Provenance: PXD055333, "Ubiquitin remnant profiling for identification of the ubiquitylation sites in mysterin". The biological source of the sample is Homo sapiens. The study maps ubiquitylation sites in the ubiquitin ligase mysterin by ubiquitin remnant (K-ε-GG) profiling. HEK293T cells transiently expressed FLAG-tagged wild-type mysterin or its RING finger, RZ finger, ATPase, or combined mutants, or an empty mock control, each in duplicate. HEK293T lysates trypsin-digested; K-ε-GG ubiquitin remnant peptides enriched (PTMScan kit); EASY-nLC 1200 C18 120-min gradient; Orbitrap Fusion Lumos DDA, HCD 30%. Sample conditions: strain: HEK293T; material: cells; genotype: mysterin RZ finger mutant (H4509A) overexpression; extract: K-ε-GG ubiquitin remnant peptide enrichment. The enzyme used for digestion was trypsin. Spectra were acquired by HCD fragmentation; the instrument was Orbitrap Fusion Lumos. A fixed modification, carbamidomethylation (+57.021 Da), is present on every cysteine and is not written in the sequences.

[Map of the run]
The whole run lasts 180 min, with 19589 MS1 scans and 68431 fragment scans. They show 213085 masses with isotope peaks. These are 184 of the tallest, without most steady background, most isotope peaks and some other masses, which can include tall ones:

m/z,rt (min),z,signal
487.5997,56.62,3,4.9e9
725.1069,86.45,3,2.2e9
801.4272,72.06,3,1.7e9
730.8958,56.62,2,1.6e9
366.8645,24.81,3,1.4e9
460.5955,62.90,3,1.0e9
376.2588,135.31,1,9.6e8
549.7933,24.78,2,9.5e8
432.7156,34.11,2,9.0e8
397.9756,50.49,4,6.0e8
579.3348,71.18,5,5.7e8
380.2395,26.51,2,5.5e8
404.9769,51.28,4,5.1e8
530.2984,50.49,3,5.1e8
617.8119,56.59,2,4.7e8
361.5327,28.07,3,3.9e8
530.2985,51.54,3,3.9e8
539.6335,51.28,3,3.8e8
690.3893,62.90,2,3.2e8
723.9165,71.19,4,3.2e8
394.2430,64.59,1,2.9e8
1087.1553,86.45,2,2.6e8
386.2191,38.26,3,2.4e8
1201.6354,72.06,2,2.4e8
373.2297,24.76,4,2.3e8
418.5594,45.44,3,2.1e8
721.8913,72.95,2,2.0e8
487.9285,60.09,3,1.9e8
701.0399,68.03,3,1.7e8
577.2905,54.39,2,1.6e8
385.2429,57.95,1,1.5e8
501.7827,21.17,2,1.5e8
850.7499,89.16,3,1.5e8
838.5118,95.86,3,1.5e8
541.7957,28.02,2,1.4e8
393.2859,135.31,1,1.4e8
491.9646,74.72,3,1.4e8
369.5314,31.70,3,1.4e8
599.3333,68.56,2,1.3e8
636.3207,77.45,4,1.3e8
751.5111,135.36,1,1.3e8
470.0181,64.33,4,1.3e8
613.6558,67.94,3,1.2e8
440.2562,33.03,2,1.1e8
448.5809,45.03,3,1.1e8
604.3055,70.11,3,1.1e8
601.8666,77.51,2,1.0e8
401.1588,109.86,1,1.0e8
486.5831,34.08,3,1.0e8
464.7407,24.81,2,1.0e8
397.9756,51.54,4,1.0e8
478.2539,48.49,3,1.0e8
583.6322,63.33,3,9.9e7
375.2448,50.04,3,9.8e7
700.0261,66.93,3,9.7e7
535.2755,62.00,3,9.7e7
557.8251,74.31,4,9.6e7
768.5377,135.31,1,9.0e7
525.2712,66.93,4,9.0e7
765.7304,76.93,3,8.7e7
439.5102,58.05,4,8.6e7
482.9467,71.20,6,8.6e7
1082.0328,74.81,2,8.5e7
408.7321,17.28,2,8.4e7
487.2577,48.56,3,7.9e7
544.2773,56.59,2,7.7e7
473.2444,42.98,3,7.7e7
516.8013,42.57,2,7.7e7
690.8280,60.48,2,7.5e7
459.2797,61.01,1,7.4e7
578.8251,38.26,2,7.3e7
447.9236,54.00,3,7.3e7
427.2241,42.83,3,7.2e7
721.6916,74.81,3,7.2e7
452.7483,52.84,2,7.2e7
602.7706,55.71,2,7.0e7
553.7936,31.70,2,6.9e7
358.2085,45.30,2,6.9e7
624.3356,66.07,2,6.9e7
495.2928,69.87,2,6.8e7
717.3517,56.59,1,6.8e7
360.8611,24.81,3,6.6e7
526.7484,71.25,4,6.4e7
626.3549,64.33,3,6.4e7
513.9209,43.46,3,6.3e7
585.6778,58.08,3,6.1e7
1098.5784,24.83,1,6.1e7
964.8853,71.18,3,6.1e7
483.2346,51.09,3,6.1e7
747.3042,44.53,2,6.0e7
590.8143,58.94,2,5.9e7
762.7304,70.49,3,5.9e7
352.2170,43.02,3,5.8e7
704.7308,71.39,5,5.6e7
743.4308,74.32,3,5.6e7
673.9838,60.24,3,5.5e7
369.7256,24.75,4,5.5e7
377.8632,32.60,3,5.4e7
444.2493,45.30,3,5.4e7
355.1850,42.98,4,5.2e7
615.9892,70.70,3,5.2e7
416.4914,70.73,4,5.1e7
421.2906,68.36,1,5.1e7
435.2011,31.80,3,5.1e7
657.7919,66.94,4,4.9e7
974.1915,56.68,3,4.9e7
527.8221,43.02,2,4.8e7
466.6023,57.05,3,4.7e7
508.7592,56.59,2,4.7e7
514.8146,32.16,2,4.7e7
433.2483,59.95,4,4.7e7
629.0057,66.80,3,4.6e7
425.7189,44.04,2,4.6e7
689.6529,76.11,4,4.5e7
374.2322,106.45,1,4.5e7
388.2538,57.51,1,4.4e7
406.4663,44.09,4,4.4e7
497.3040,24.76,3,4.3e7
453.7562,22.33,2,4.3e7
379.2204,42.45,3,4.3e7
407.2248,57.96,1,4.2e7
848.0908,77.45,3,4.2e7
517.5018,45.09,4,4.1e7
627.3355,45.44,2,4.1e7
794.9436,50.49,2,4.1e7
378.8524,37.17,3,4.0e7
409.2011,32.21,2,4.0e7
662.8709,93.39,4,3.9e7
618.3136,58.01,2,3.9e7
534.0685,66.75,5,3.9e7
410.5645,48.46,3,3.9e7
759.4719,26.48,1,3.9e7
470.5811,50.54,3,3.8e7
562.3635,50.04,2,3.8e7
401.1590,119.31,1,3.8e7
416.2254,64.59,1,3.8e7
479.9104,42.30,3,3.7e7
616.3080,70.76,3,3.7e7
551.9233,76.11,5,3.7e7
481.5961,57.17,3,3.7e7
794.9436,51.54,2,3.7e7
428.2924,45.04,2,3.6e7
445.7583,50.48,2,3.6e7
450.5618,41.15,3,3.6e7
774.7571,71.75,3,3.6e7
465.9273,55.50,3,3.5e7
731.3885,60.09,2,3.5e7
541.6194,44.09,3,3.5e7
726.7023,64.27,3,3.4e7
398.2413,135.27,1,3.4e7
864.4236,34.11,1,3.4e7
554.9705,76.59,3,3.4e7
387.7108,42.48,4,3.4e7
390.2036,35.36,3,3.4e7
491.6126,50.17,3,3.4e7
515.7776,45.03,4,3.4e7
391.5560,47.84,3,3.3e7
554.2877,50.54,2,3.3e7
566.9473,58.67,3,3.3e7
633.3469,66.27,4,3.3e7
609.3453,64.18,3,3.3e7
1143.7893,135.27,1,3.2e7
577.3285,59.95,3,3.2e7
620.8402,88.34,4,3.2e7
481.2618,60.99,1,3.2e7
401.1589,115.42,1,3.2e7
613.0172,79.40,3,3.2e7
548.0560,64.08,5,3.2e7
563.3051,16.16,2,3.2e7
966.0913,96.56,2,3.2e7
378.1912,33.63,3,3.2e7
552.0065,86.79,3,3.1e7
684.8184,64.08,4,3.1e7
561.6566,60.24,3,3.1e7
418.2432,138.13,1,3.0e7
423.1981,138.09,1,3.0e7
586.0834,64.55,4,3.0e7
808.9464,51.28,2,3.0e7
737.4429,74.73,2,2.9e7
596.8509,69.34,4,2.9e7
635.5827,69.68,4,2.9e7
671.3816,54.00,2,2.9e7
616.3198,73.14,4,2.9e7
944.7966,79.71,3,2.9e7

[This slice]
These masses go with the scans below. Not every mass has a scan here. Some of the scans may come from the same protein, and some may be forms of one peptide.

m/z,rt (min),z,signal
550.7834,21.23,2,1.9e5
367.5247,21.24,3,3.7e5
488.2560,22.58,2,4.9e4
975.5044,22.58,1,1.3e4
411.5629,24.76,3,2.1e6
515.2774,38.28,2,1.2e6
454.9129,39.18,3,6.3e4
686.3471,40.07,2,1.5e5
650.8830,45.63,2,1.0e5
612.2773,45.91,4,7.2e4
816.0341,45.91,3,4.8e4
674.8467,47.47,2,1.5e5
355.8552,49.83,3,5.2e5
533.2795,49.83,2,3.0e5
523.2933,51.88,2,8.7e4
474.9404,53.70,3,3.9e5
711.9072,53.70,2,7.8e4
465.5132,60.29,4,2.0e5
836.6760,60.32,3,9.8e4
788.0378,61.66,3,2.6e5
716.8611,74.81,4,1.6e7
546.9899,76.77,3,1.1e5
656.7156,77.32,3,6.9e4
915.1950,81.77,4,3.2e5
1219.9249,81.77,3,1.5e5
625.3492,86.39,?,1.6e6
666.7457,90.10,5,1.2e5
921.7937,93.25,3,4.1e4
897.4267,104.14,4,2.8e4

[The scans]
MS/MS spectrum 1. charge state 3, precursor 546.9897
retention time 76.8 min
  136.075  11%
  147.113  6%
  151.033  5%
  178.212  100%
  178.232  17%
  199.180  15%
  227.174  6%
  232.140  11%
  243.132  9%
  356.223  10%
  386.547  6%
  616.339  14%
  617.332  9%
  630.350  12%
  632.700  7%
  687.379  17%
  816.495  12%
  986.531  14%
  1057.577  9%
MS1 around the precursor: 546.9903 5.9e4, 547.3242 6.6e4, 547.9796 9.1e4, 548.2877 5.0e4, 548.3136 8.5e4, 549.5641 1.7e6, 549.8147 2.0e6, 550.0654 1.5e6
Call: LIELLAGK(gg)AGVLDGR 99%
Source protein: DNA-directed RNA polymerase III subunit RPC2 (POLR3B, Q9NW08)
Fragment assignments:
y7: 687.379
a2: 199.180
y6: 616.339
y9: 986.531
y2: 232.140
b3: 356.223
y10: 1057.577
b2: 227.174

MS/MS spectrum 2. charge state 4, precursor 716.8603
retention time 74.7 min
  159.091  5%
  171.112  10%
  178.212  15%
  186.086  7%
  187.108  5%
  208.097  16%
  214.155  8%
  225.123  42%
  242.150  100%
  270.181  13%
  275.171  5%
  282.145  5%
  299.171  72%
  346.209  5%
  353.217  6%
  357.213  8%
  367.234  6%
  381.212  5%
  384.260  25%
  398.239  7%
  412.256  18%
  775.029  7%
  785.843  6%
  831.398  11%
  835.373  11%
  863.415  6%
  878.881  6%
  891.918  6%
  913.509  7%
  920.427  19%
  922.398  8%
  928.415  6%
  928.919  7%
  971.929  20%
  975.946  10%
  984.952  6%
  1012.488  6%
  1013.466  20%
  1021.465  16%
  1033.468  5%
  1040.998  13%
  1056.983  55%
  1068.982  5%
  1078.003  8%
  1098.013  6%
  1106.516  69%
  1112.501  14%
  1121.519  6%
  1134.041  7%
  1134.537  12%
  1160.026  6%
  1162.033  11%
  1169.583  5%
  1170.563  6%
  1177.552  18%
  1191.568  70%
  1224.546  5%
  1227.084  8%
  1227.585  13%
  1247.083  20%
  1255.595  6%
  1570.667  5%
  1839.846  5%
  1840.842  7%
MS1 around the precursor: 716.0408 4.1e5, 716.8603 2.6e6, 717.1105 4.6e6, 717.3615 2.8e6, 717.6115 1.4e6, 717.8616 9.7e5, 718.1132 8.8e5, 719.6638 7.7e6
Call: unknown

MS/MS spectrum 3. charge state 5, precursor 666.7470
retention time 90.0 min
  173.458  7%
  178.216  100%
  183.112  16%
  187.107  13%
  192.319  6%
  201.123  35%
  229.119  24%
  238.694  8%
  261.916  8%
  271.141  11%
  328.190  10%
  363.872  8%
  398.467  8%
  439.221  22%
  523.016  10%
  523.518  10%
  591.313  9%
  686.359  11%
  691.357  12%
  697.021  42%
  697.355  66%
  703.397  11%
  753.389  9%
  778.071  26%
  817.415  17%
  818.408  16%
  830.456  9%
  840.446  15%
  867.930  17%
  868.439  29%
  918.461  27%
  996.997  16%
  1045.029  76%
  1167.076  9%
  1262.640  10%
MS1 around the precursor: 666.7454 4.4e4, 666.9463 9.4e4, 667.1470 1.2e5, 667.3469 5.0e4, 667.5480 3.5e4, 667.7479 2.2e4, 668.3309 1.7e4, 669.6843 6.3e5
Call: EVLDVAAGMIK(gg)PGVTTEEIDHAVHLACIAR 90%
Source protein: Methionine aminopeptidase 1 (METAP1, P53582)
Fragment assignments:
y19 2+: 1045.029
y19 3+ iso1: 697.355
y19 3+: 697.021
a2: 201.123
b9-H2O: 868.439
y16 2+: 918.461
b2: 229.119
b4-H2O: 439.221
y15 2+: 867.930
y14 2+: 817.415
y7: 840.446
y6-NH3: 686.359
y6: 703.397
int. VLD: 328.190
y11: 1262.640

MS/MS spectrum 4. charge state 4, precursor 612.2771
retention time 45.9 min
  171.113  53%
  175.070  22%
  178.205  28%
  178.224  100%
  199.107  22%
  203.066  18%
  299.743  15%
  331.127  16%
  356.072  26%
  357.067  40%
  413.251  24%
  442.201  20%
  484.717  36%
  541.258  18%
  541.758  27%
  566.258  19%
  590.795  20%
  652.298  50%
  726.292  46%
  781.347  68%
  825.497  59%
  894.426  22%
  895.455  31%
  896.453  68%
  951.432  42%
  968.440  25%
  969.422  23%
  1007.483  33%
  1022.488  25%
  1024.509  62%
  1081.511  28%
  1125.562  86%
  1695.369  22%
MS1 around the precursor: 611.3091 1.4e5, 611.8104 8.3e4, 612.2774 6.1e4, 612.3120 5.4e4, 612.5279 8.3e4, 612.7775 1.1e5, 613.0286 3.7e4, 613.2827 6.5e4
Call: EKSDEEEQQYVIK(gg)CGTCTK 90%
Source protein: E3 SUMO-protein ligase ZNF451 (ZNF451, Q9Y4E5)
Fragment assignments:
y6: 726.292
y7 2+: 484.717
y8: 1081.511
y7: 968.440
b15 2+: 969.422
b4-H2O: 442.201
y9 2+: 590.795
y5: 566.258
y8 2+: 541.258

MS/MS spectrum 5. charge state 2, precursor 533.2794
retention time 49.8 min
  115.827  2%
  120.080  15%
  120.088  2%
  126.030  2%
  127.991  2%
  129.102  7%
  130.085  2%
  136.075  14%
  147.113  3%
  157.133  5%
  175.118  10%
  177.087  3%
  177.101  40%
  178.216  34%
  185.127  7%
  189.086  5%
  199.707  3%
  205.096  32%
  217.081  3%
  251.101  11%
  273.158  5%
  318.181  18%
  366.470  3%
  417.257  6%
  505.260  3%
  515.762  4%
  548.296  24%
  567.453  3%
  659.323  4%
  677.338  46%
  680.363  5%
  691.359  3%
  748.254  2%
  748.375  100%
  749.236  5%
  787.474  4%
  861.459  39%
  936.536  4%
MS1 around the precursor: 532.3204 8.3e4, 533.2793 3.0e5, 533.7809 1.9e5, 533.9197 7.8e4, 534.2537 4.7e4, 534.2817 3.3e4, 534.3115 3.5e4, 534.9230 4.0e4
Call: GFLAEMK(gg)R 99%
Source protein: Retrotransposon Gag-like protein 8A (RTL8A, Q9BWD3) (or a close relative)
Fragment assignments:
y5: 748.375
y4: 677.338
a2: 177.101
y6: 861.459
b2: 205.096
y3: 548.296
b3: 318.181
Imm-F: 120.080
y1: 175.118
int. LA: 185.127
y2: 417.257
int. LA-CO: 157.133
y4-H2O: 659.323

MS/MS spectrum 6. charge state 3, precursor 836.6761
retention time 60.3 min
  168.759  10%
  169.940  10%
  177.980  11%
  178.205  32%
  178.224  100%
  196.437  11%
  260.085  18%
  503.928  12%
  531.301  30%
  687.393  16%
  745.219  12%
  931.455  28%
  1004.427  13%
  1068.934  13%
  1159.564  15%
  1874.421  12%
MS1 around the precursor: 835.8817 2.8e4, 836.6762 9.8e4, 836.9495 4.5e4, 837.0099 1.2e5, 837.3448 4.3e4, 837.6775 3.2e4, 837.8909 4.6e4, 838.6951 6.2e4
Call: DGSLEDDEDEEDDLDEGVGGK(gg)R 60%
Source protein: General transcription factor 3C polypeptide 1 (GTF3C1, Q12789), if the peptide is right
Fragment assignments:
y4: 531.301
y8: 931.455
b3: 260.085
y6: 687.393
y10: 1159.564

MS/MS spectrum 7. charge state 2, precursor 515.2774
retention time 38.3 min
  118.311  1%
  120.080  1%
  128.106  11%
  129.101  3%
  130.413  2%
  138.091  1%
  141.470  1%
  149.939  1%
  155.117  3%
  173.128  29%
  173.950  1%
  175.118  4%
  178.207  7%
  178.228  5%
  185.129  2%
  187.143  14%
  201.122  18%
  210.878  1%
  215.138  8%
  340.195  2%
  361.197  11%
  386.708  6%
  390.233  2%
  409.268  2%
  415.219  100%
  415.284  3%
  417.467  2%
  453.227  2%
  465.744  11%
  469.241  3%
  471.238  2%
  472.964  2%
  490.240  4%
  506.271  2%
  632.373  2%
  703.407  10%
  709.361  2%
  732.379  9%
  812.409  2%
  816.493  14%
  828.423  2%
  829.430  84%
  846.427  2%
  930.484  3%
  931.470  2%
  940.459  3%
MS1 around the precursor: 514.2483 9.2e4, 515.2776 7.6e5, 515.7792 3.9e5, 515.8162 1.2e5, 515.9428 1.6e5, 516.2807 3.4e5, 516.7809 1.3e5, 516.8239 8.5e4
Call: VTPK(gg)EWR 99%
Source protein: Cytochrome c oxidase subunit 7B, mitochondrial (COX7B, P24311)
Fragment assignments:
y5 2+: 415.219
y5: 829.430
a2: 173.128
b2: 201.122
y6 2+: 465.744
y2: 361.197
y4: 732.379
y3: 490.240
y1: 175.118
int. PK(gg)E: 469.241
y6: 930.484
y5-NH3: 812.409
p-H2O 2+: 506.271
int. PK(gg): 340.195

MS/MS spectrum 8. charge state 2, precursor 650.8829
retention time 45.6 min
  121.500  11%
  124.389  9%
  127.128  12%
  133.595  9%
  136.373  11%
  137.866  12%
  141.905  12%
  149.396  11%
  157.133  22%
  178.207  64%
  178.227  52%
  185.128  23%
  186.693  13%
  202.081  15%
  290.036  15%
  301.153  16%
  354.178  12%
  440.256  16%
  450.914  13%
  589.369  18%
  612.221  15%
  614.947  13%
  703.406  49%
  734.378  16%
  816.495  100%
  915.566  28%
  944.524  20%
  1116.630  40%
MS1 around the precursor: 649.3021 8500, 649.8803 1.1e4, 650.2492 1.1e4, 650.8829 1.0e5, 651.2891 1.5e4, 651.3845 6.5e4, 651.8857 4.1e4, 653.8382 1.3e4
Call: IASNVLNTK(gg)VK 70% / IASNVLNTKVK(gg) 25%
Same sequence; the site is what is uncertain.
Source protein: General transcription factor 3C polypeptide 1 (GTF3C1, Q12789)
Fragment assignments (top candidate):
y6: 816.495
y5: 703.406
y9: 1116.630
y7: 915.566
b2: 185.128
a2: 157.133
y4: 589.369
int. SNV: 301.153
int. SN: 202.081

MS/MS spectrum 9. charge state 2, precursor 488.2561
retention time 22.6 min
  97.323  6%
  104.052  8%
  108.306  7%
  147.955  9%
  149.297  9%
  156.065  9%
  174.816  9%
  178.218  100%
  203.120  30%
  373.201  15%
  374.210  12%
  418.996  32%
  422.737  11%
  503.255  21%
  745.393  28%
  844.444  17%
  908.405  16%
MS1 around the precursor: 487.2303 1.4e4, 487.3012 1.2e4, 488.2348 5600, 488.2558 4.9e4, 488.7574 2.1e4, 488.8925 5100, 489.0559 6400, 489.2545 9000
Call: MVK(gg)EAQR 99%
Source protein: Serine/threonine-protein kinase RIO1 (RIOK1, Q9BRS2)
Fragment assignments:
a2: 203.120
y5: 745.393
y4: 503.255
y5 2+: 373.201
y3: 374.210
y6 2+: 422.737
Imm-M: 104.052

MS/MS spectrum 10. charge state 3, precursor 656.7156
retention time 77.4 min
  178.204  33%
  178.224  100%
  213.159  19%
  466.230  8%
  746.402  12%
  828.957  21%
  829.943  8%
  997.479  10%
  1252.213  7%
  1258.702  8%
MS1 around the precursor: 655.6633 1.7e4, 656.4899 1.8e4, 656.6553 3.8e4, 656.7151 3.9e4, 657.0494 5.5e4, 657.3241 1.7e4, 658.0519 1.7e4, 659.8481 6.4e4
Call: VLVPVTTK(gg)ENMQILLR 60%
Source protein: Chaperone Ric-8B (RIC8B, Q9NVN3), if the peptide is right
Fragment assignments:
y13 2+: 828.957
b2: 213.159
y9: 1258.702

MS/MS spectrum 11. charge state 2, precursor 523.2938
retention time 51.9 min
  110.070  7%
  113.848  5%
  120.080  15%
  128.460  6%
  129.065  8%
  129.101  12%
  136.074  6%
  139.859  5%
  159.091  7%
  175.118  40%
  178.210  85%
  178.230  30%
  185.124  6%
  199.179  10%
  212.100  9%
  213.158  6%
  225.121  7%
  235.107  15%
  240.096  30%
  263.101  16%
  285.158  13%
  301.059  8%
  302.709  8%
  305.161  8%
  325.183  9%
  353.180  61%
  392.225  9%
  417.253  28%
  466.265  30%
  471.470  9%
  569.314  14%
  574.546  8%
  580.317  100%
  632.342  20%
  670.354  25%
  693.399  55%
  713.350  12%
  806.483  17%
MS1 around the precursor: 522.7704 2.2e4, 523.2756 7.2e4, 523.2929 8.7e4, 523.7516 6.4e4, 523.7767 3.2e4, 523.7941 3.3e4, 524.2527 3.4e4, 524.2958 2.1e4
Call: (pyro)-QQLLYK(gg)R 99%
Source protein: General transcription factor 3C polypeptide 1 (GTF3C1, Q12789)
Fragment assignments:
y3: 580.317
b3: 353.180
y4: 693.399
y1: 175.118
b2: 240.096
b4: 466.265
y2: 417.253
y5: 806.483
a3: 325.183
a2: 212.100
Imm-Y: 136.074

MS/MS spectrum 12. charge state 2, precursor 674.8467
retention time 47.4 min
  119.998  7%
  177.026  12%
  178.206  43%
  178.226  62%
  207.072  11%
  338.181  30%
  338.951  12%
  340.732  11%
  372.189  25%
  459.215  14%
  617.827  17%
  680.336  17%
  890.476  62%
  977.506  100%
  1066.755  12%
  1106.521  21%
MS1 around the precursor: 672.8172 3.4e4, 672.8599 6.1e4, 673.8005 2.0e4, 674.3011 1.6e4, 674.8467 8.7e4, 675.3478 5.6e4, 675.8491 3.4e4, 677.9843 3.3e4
Call: K(gg)ESPLLNDYR 90%
Source protein: Retrotransposon Gag-like protein 8A (RTL8A, Q9BWD3) (or a close relative)
Fragment assignments:
y8: 977.506
y7: 890.476
y2: 338.181
b2: 372.189
y5: 680.336
b3: 459.215

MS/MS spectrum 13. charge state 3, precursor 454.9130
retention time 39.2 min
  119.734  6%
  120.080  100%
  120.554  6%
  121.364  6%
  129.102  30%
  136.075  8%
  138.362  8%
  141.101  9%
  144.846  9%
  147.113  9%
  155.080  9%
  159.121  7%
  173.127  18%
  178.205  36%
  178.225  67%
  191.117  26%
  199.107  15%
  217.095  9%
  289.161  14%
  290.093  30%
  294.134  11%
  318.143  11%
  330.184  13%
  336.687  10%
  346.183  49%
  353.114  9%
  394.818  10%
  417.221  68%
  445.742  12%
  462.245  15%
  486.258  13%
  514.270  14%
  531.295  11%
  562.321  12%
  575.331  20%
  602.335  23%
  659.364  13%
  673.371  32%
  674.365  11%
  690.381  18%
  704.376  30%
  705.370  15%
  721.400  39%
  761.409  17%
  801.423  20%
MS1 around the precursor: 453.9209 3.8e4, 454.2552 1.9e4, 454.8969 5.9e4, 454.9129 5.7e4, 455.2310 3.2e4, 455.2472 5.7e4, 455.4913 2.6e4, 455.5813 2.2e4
Call: RFSALEK(gg)AGGGR 99%
Source protein: General transcription factor 3C polypeptide 1 (GTF3C1, Q12789)
Fragment assignments:
Imm-F: 120.080
y5: 417.221
y4: 346.183
b6: 704.376
b5: 575.331
b4: 462.245
y3: 289.161
y6: 659.364
y6 2+: 330.184

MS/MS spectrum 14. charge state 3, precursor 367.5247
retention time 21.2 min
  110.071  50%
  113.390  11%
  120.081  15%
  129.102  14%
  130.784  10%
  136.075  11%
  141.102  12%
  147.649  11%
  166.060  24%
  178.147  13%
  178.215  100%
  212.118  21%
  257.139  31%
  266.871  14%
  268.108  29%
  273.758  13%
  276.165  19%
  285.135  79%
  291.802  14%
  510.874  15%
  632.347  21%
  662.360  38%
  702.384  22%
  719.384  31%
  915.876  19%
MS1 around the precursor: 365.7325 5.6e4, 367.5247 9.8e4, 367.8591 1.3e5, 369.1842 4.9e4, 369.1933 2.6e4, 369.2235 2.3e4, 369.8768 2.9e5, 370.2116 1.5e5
Call: FHPSGGK(gg)TR 99%
Source protein: Transmembrane protein 187 (TMEM187, Q14656)
Fragment assignments:
b2: 285.135
Imm-H: 110.071
a2: 257.139
y6: 719.384
y5: 632.347
y2: 276.165
Imm-F: 120.081

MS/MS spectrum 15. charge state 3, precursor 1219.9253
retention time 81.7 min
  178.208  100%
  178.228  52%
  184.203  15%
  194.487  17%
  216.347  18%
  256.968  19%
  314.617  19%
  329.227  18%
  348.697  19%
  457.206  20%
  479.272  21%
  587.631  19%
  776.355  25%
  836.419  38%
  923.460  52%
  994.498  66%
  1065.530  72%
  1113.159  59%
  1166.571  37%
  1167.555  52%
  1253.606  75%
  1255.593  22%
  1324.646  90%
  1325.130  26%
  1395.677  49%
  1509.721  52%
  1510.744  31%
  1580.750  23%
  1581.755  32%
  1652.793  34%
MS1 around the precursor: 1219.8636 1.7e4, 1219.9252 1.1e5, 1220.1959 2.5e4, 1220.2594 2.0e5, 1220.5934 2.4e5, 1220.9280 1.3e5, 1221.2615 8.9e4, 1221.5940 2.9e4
Call: AQQEFATGVMSNK(gg)TVQTAAANAASTAASSAAQNAFK 90%
Source protein: Secretory carrier-associated membrane protein 1 (SCAMP1, O15126)
Fragment assignments:
y14: 1324.646
y13: 1253.606
y11: 1065.530
y10: 994.498
y16: 1509.721
y9: 923.460
b22 2+: 1167.555
y15: 1395.677
y8: 836.419
y12: 1166.571
b32-NH3 2+: 1581.755
b7: 776.355
y17: 1580.750
b4: 457.206

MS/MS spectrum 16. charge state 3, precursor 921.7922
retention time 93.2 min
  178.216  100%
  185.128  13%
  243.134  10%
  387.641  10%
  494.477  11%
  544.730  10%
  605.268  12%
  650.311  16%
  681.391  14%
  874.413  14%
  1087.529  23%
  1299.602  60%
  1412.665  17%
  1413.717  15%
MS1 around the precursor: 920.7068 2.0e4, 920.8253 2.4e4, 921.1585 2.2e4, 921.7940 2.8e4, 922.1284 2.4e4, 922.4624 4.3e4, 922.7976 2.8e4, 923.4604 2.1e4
Call: ALIGQEGDPDLK(gg)LPDFSYCILER 60%
Source protein: General transcription factor 3C polypeptide 1 (GTF3C1, Q12789), if the peptide is right
Fragment assignments:
y10: 1299.602
y8: 1087.529
y11: 1412.665
y10 2+: 650.311
int. PDLK(gg)L: 681.391
b2: 185.128

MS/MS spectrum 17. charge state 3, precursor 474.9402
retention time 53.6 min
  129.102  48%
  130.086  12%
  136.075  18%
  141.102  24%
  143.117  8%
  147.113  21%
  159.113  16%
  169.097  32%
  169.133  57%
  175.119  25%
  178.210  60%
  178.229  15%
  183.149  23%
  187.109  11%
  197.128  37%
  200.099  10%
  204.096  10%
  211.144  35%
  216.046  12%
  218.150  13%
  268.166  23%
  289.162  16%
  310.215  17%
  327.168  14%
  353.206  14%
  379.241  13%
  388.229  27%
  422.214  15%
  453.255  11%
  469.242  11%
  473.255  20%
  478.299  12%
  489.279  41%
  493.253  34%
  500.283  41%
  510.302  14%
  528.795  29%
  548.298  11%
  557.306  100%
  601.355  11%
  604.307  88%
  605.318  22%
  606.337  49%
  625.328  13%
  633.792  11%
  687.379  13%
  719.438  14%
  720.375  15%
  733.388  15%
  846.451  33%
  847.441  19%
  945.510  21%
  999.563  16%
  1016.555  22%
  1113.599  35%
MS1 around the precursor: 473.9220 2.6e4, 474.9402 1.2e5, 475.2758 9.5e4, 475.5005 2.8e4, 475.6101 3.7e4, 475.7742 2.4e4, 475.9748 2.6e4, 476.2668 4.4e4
Call: LPVPAVK(gg)DTVNR 99%
Source protein: Carnitine O-palmitoyltransferase 1, liver isoform (CPT1A, P50416)
Fragment assignments:
y9 2+: 557.306
y5: 604.307
y4: 489.279
b2: 211.144
y9: 1113.599
y6: 846.451
y3: 388.229
y1: 175.119
int. VPA: 268.166
a2: 183.149
y8: 1016.555
y7: 945.510
y7 2+: 473.255
b3: 310.215
y2: 289.162
int. PAVK(gg): 510.302
int. PAVK(gg)D: 625.328
b5: 478.299
y9-H2O 2+: 548.298

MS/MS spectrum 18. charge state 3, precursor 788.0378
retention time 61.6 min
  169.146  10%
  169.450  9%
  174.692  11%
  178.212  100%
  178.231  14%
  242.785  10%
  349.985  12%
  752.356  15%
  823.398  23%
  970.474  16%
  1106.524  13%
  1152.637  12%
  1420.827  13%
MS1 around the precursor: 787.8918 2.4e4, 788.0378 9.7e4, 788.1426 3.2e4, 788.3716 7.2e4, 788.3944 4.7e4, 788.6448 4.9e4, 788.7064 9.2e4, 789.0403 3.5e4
Call: TTGASFEK(gg)AQQEFATGVM(ox)SNK 60%
Source protein: Secretory carrier-associated membrane protein 1 (SCAMP1, O15126), if the peptide is right
Fragment assignments:
y8: 823.398
y9: 970.474
y7: 752.356

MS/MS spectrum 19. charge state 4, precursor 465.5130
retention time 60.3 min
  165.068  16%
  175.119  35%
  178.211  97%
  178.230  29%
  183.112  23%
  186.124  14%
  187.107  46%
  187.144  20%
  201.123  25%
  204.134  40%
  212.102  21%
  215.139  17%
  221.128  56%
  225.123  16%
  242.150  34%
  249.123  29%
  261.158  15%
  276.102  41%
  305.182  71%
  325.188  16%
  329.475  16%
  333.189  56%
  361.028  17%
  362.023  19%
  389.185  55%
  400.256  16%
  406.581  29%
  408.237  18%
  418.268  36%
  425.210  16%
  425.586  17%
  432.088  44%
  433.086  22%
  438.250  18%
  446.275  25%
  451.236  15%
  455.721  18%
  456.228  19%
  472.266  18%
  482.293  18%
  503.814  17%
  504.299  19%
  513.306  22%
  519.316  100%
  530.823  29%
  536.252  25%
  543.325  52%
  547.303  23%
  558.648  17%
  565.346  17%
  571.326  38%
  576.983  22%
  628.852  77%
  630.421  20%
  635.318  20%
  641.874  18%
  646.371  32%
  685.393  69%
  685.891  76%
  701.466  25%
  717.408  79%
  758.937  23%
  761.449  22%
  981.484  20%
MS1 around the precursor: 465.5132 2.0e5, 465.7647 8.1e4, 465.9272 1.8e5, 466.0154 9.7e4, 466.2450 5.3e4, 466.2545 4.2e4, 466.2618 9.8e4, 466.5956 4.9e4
Call: LQTFLSK(gg)RPMPLSAR 99%
Source protein: General transcription factor 3C polypeptide 1 (GTF3C1, Q12789)
Fragment assignments:
y10 2+: 628.852
y11 2+ iso1: 685.891
y11 2+: 685.393
y3: 333.189
y5: 543.325
y1: 175.119
b2: 242.150
y4: 446.275
y12 2+: 758.937
b2-NH3: 225.123
b3-H2O: 325.188

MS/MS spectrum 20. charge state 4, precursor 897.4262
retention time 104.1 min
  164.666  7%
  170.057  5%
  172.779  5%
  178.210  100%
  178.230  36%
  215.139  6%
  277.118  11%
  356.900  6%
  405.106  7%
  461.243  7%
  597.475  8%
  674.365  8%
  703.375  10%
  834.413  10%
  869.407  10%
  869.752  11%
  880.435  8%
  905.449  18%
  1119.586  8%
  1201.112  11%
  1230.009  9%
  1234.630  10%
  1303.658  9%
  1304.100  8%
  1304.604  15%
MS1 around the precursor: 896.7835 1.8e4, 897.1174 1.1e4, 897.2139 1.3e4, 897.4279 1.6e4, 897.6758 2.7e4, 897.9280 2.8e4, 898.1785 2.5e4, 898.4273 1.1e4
Call: ELFEFVTDPSITHENMDAYLSK(gg)AMEIASQR 60%
Source protein: Serine/threonine-protein kinase RIO1 (RIOK1, Q9BRS2), if the peptide is right
Fragment assignments:
y8: 905.449
y22 3+: 869.407
y10: 1234.630
y6: 703.375
y7: 834.413
y11 2+: 674.365
y4: 461.243
a2: 215.139

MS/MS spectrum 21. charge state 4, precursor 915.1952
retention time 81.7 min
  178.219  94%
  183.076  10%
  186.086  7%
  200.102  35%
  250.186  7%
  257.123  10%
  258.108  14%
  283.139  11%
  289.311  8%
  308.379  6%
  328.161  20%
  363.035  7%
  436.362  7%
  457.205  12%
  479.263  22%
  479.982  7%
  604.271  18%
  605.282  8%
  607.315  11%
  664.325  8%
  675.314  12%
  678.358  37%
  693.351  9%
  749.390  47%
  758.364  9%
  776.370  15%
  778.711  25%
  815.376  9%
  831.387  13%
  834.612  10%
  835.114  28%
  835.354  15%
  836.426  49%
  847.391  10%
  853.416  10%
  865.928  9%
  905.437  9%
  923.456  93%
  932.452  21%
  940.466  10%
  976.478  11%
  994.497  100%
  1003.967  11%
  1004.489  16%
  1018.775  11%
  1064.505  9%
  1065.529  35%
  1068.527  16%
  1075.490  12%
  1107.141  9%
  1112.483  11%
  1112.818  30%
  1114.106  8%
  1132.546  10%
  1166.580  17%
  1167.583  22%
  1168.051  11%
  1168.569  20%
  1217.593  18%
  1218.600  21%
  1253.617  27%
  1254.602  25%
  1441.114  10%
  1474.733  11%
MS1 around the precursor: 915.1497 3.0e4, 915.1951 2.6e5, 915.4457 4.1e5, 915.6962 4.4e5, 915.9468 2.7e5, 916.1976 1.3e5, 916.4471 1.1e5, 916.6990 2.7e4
Same neutral mass as scan 15, at another charge and at about the same time. Recurring here: that scan's b4, b7, y8, y9, y10, y11, y12 and y13.
Call: AQQEFATGVMSNK(gg)TVQTAAANAASTAASSAAQNAFK 99%
Source protein: Secretory carrier-associated membrane protein 1 (SCAMP1, O15126)
Fragment assignments:
y10: 994.497
y9: 923.456
y8: 836.426
y7: 749.390
y6: 678.358
y11: 1065.529
b2: 200.102
y13: 1253.617
y25 2+: 1254.602
y4: 479.263
b22 2+: 1167.583
b9: 932.452
b3: 328.161
b5: 604.271
y12: 1166.580
b7: 776.370
int. QE: 258.108
b4: 457.205
b6: 675.314
y5: 607.315
b18 2+: 1003.967
y21 2+: 976.478
b2-NH3: 183.076
y19-NH3 2+: 853.416
int. QQ: 257.123
b8-H2O: 815.376
y9-H2O: 905.437
int. AN: 186.086

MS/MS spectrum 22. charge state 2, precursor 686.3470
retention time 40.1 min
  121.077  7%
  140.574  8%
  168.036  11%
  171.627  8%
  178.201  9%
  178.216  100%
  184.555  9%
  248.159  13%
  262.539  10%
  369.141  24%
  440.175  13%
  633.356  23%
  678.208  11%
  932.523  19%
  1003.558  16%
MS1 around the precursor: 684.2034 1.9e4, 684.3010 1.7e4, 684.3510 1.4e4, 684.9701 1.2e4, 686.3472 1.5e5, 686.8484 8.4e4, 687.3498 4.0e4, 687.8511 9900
Call: (pyro)-QEQAGK(gg)NLGTTK 90%
Source protein: Adenylosuccinate synthetase isozyme 2 (ADSS2, P30520)
Fragment assignments:
b3: 369.141
y6: 633.356
y8: 932.523
y9: 1003.558
b4: 440.175
y2: 248.159

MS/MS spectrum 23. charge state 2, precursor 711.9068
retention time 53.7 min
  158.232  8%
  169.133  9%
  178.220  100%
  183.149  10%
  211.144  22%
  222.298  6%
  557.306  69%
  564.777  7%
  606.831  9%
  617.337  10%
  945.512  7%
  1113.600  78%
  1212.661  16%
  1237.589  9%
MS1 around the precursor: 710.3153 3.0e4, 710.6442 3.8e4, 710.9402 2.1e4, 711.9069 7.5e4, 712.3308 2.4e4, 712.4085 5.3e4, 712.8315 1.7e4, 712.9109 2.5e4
Same neutral mass as scan 17, at another charge and at about the same time. The peaks in common include that scan's b2, y7, y9 and y9 2+.
Call: LPVPAVK(gg)DTVNR 90%
Source protein: Carnitine O-palmitoyltransferase 1, liver isoform (CPT1A, P50416)
Fragment assignments:
y9: 1113.600
y9 2+: 557.306
b2: 211.144
y10: 1212.661
a2: 183.149
y10 2+: 606.831
y7: 945.512

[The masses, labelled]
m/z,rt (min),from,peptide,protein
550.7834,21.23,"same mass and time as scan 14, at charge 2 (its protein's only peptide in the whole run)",FHPSGGK(gg)TR,TMEM187 (rests on one peptide)
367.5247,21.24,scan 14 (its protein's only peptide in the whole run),FHPSGGK(gg)TR,TMEM187 (rests on one peptide)
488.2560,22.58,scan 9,MVK(gg)EAQR,RIOK1
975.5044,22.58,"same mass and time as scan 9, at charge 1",MVK(gg)EAQR,RIOK1
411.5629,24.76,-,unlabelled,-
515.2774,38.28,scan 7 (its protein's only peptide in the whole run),VTPK(gg)EWR,COX7B (rests on one peptide)
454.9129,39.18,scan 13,RFSALEK(gg)AGGGR,GTF3C1
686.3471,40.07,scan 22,(pyro)-QEQAGK(gg)NLGTTK,ADSS2
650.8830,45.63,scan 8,IASNVLNTK(gg)VK (site uncertain),GTF3C1
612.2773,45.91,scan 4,EKSDEEEQQYVIK(gg)CGTCTK,ZNF451
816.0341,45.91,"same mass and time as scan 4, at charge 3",EKSDEEEQQYVIK(gg)CGTCTK,ZNF451
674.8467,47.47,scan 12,K(gg)ESPLLNDYR,RTL8A (or a close relative)
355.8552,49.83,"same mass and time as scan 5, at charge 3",GFLAEMK(gg)R,RTL8A (or a close relative)
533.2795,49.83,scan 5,GFLAEMK(gg)R,RTL8A (or a close relative)
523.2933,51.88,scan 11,(pyro)-QQLLYK(gg)R,GTF3C1
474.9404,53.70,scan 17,LPVPAVK(gg)DTVNR,CPT1A
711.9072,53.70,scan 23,LPVPAVK(gg)DTVNR,CPT1A
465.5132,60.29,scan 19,LQTFLSK(gg)RPMPLSAR,GTF3C1
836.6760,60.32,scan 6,DGSLEDDEDEEDDLDEGVGGK(gg)R (uncertain),"GTF3C1, if the peptide is right"
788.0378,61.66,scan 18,TTGASFEK(gg)AQQEFATGVM(ox)SNK (uncertain),"SCAMP1, if the peptide is right"
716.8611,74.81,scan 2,unlabelled,-
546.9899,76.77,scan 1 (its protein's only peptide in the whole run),LIELLAGK(gg)AGVLDGR,POLR3B (rests on one peptide)
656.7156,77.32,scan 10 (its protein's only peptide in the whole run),VLVPVTTK(gg)ENMQILLR (uncertain),"RIC8B, if the peptide is right (rests on one peptide)"
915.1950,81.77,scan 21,AQQEFATGVMSNK(gg)TVQTAAANAASTAASSAAQNAFK,SCAMP1
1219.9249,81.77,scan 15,AQQEFATGVMSNK(gg)TVQTAAANAASTAASSAAQNAFK,SCAMP1
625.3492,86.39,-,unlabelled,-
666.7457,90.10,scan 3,EVLDVAAGMIK(gg)PGVTTEEIDHAVHLACIAR,METAP1
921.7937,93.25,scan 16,ALIGQEGDPDLK(gg)LPDFSYCILER (uncertain),"GTF3C1, if the peptide is right"
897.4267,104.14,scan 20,ELFEFVTDPSITHENMDAYLSK(gg)AMEIASQR (uncertain),"RIOK1, if the peptide is right"

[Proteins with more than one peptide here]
- Scans 5 and 12: 2 peptides of Retrotransposon Gag-like protein 8A (RTL8A, Q9BWD3). These scans cover residues 86-103 of its 113 residues. Each could also come from a close relative.
- Scans 8, 11, 13 and 19: 4 peptides of General transcription factor 3C polypeptide 1 (GTF3C1, Q12789). These scans cover residues 953-959, 1156-1170, 1278-1288 and 1765-1776 of its 2109 residues. Scans 6 and 16 may belong here too.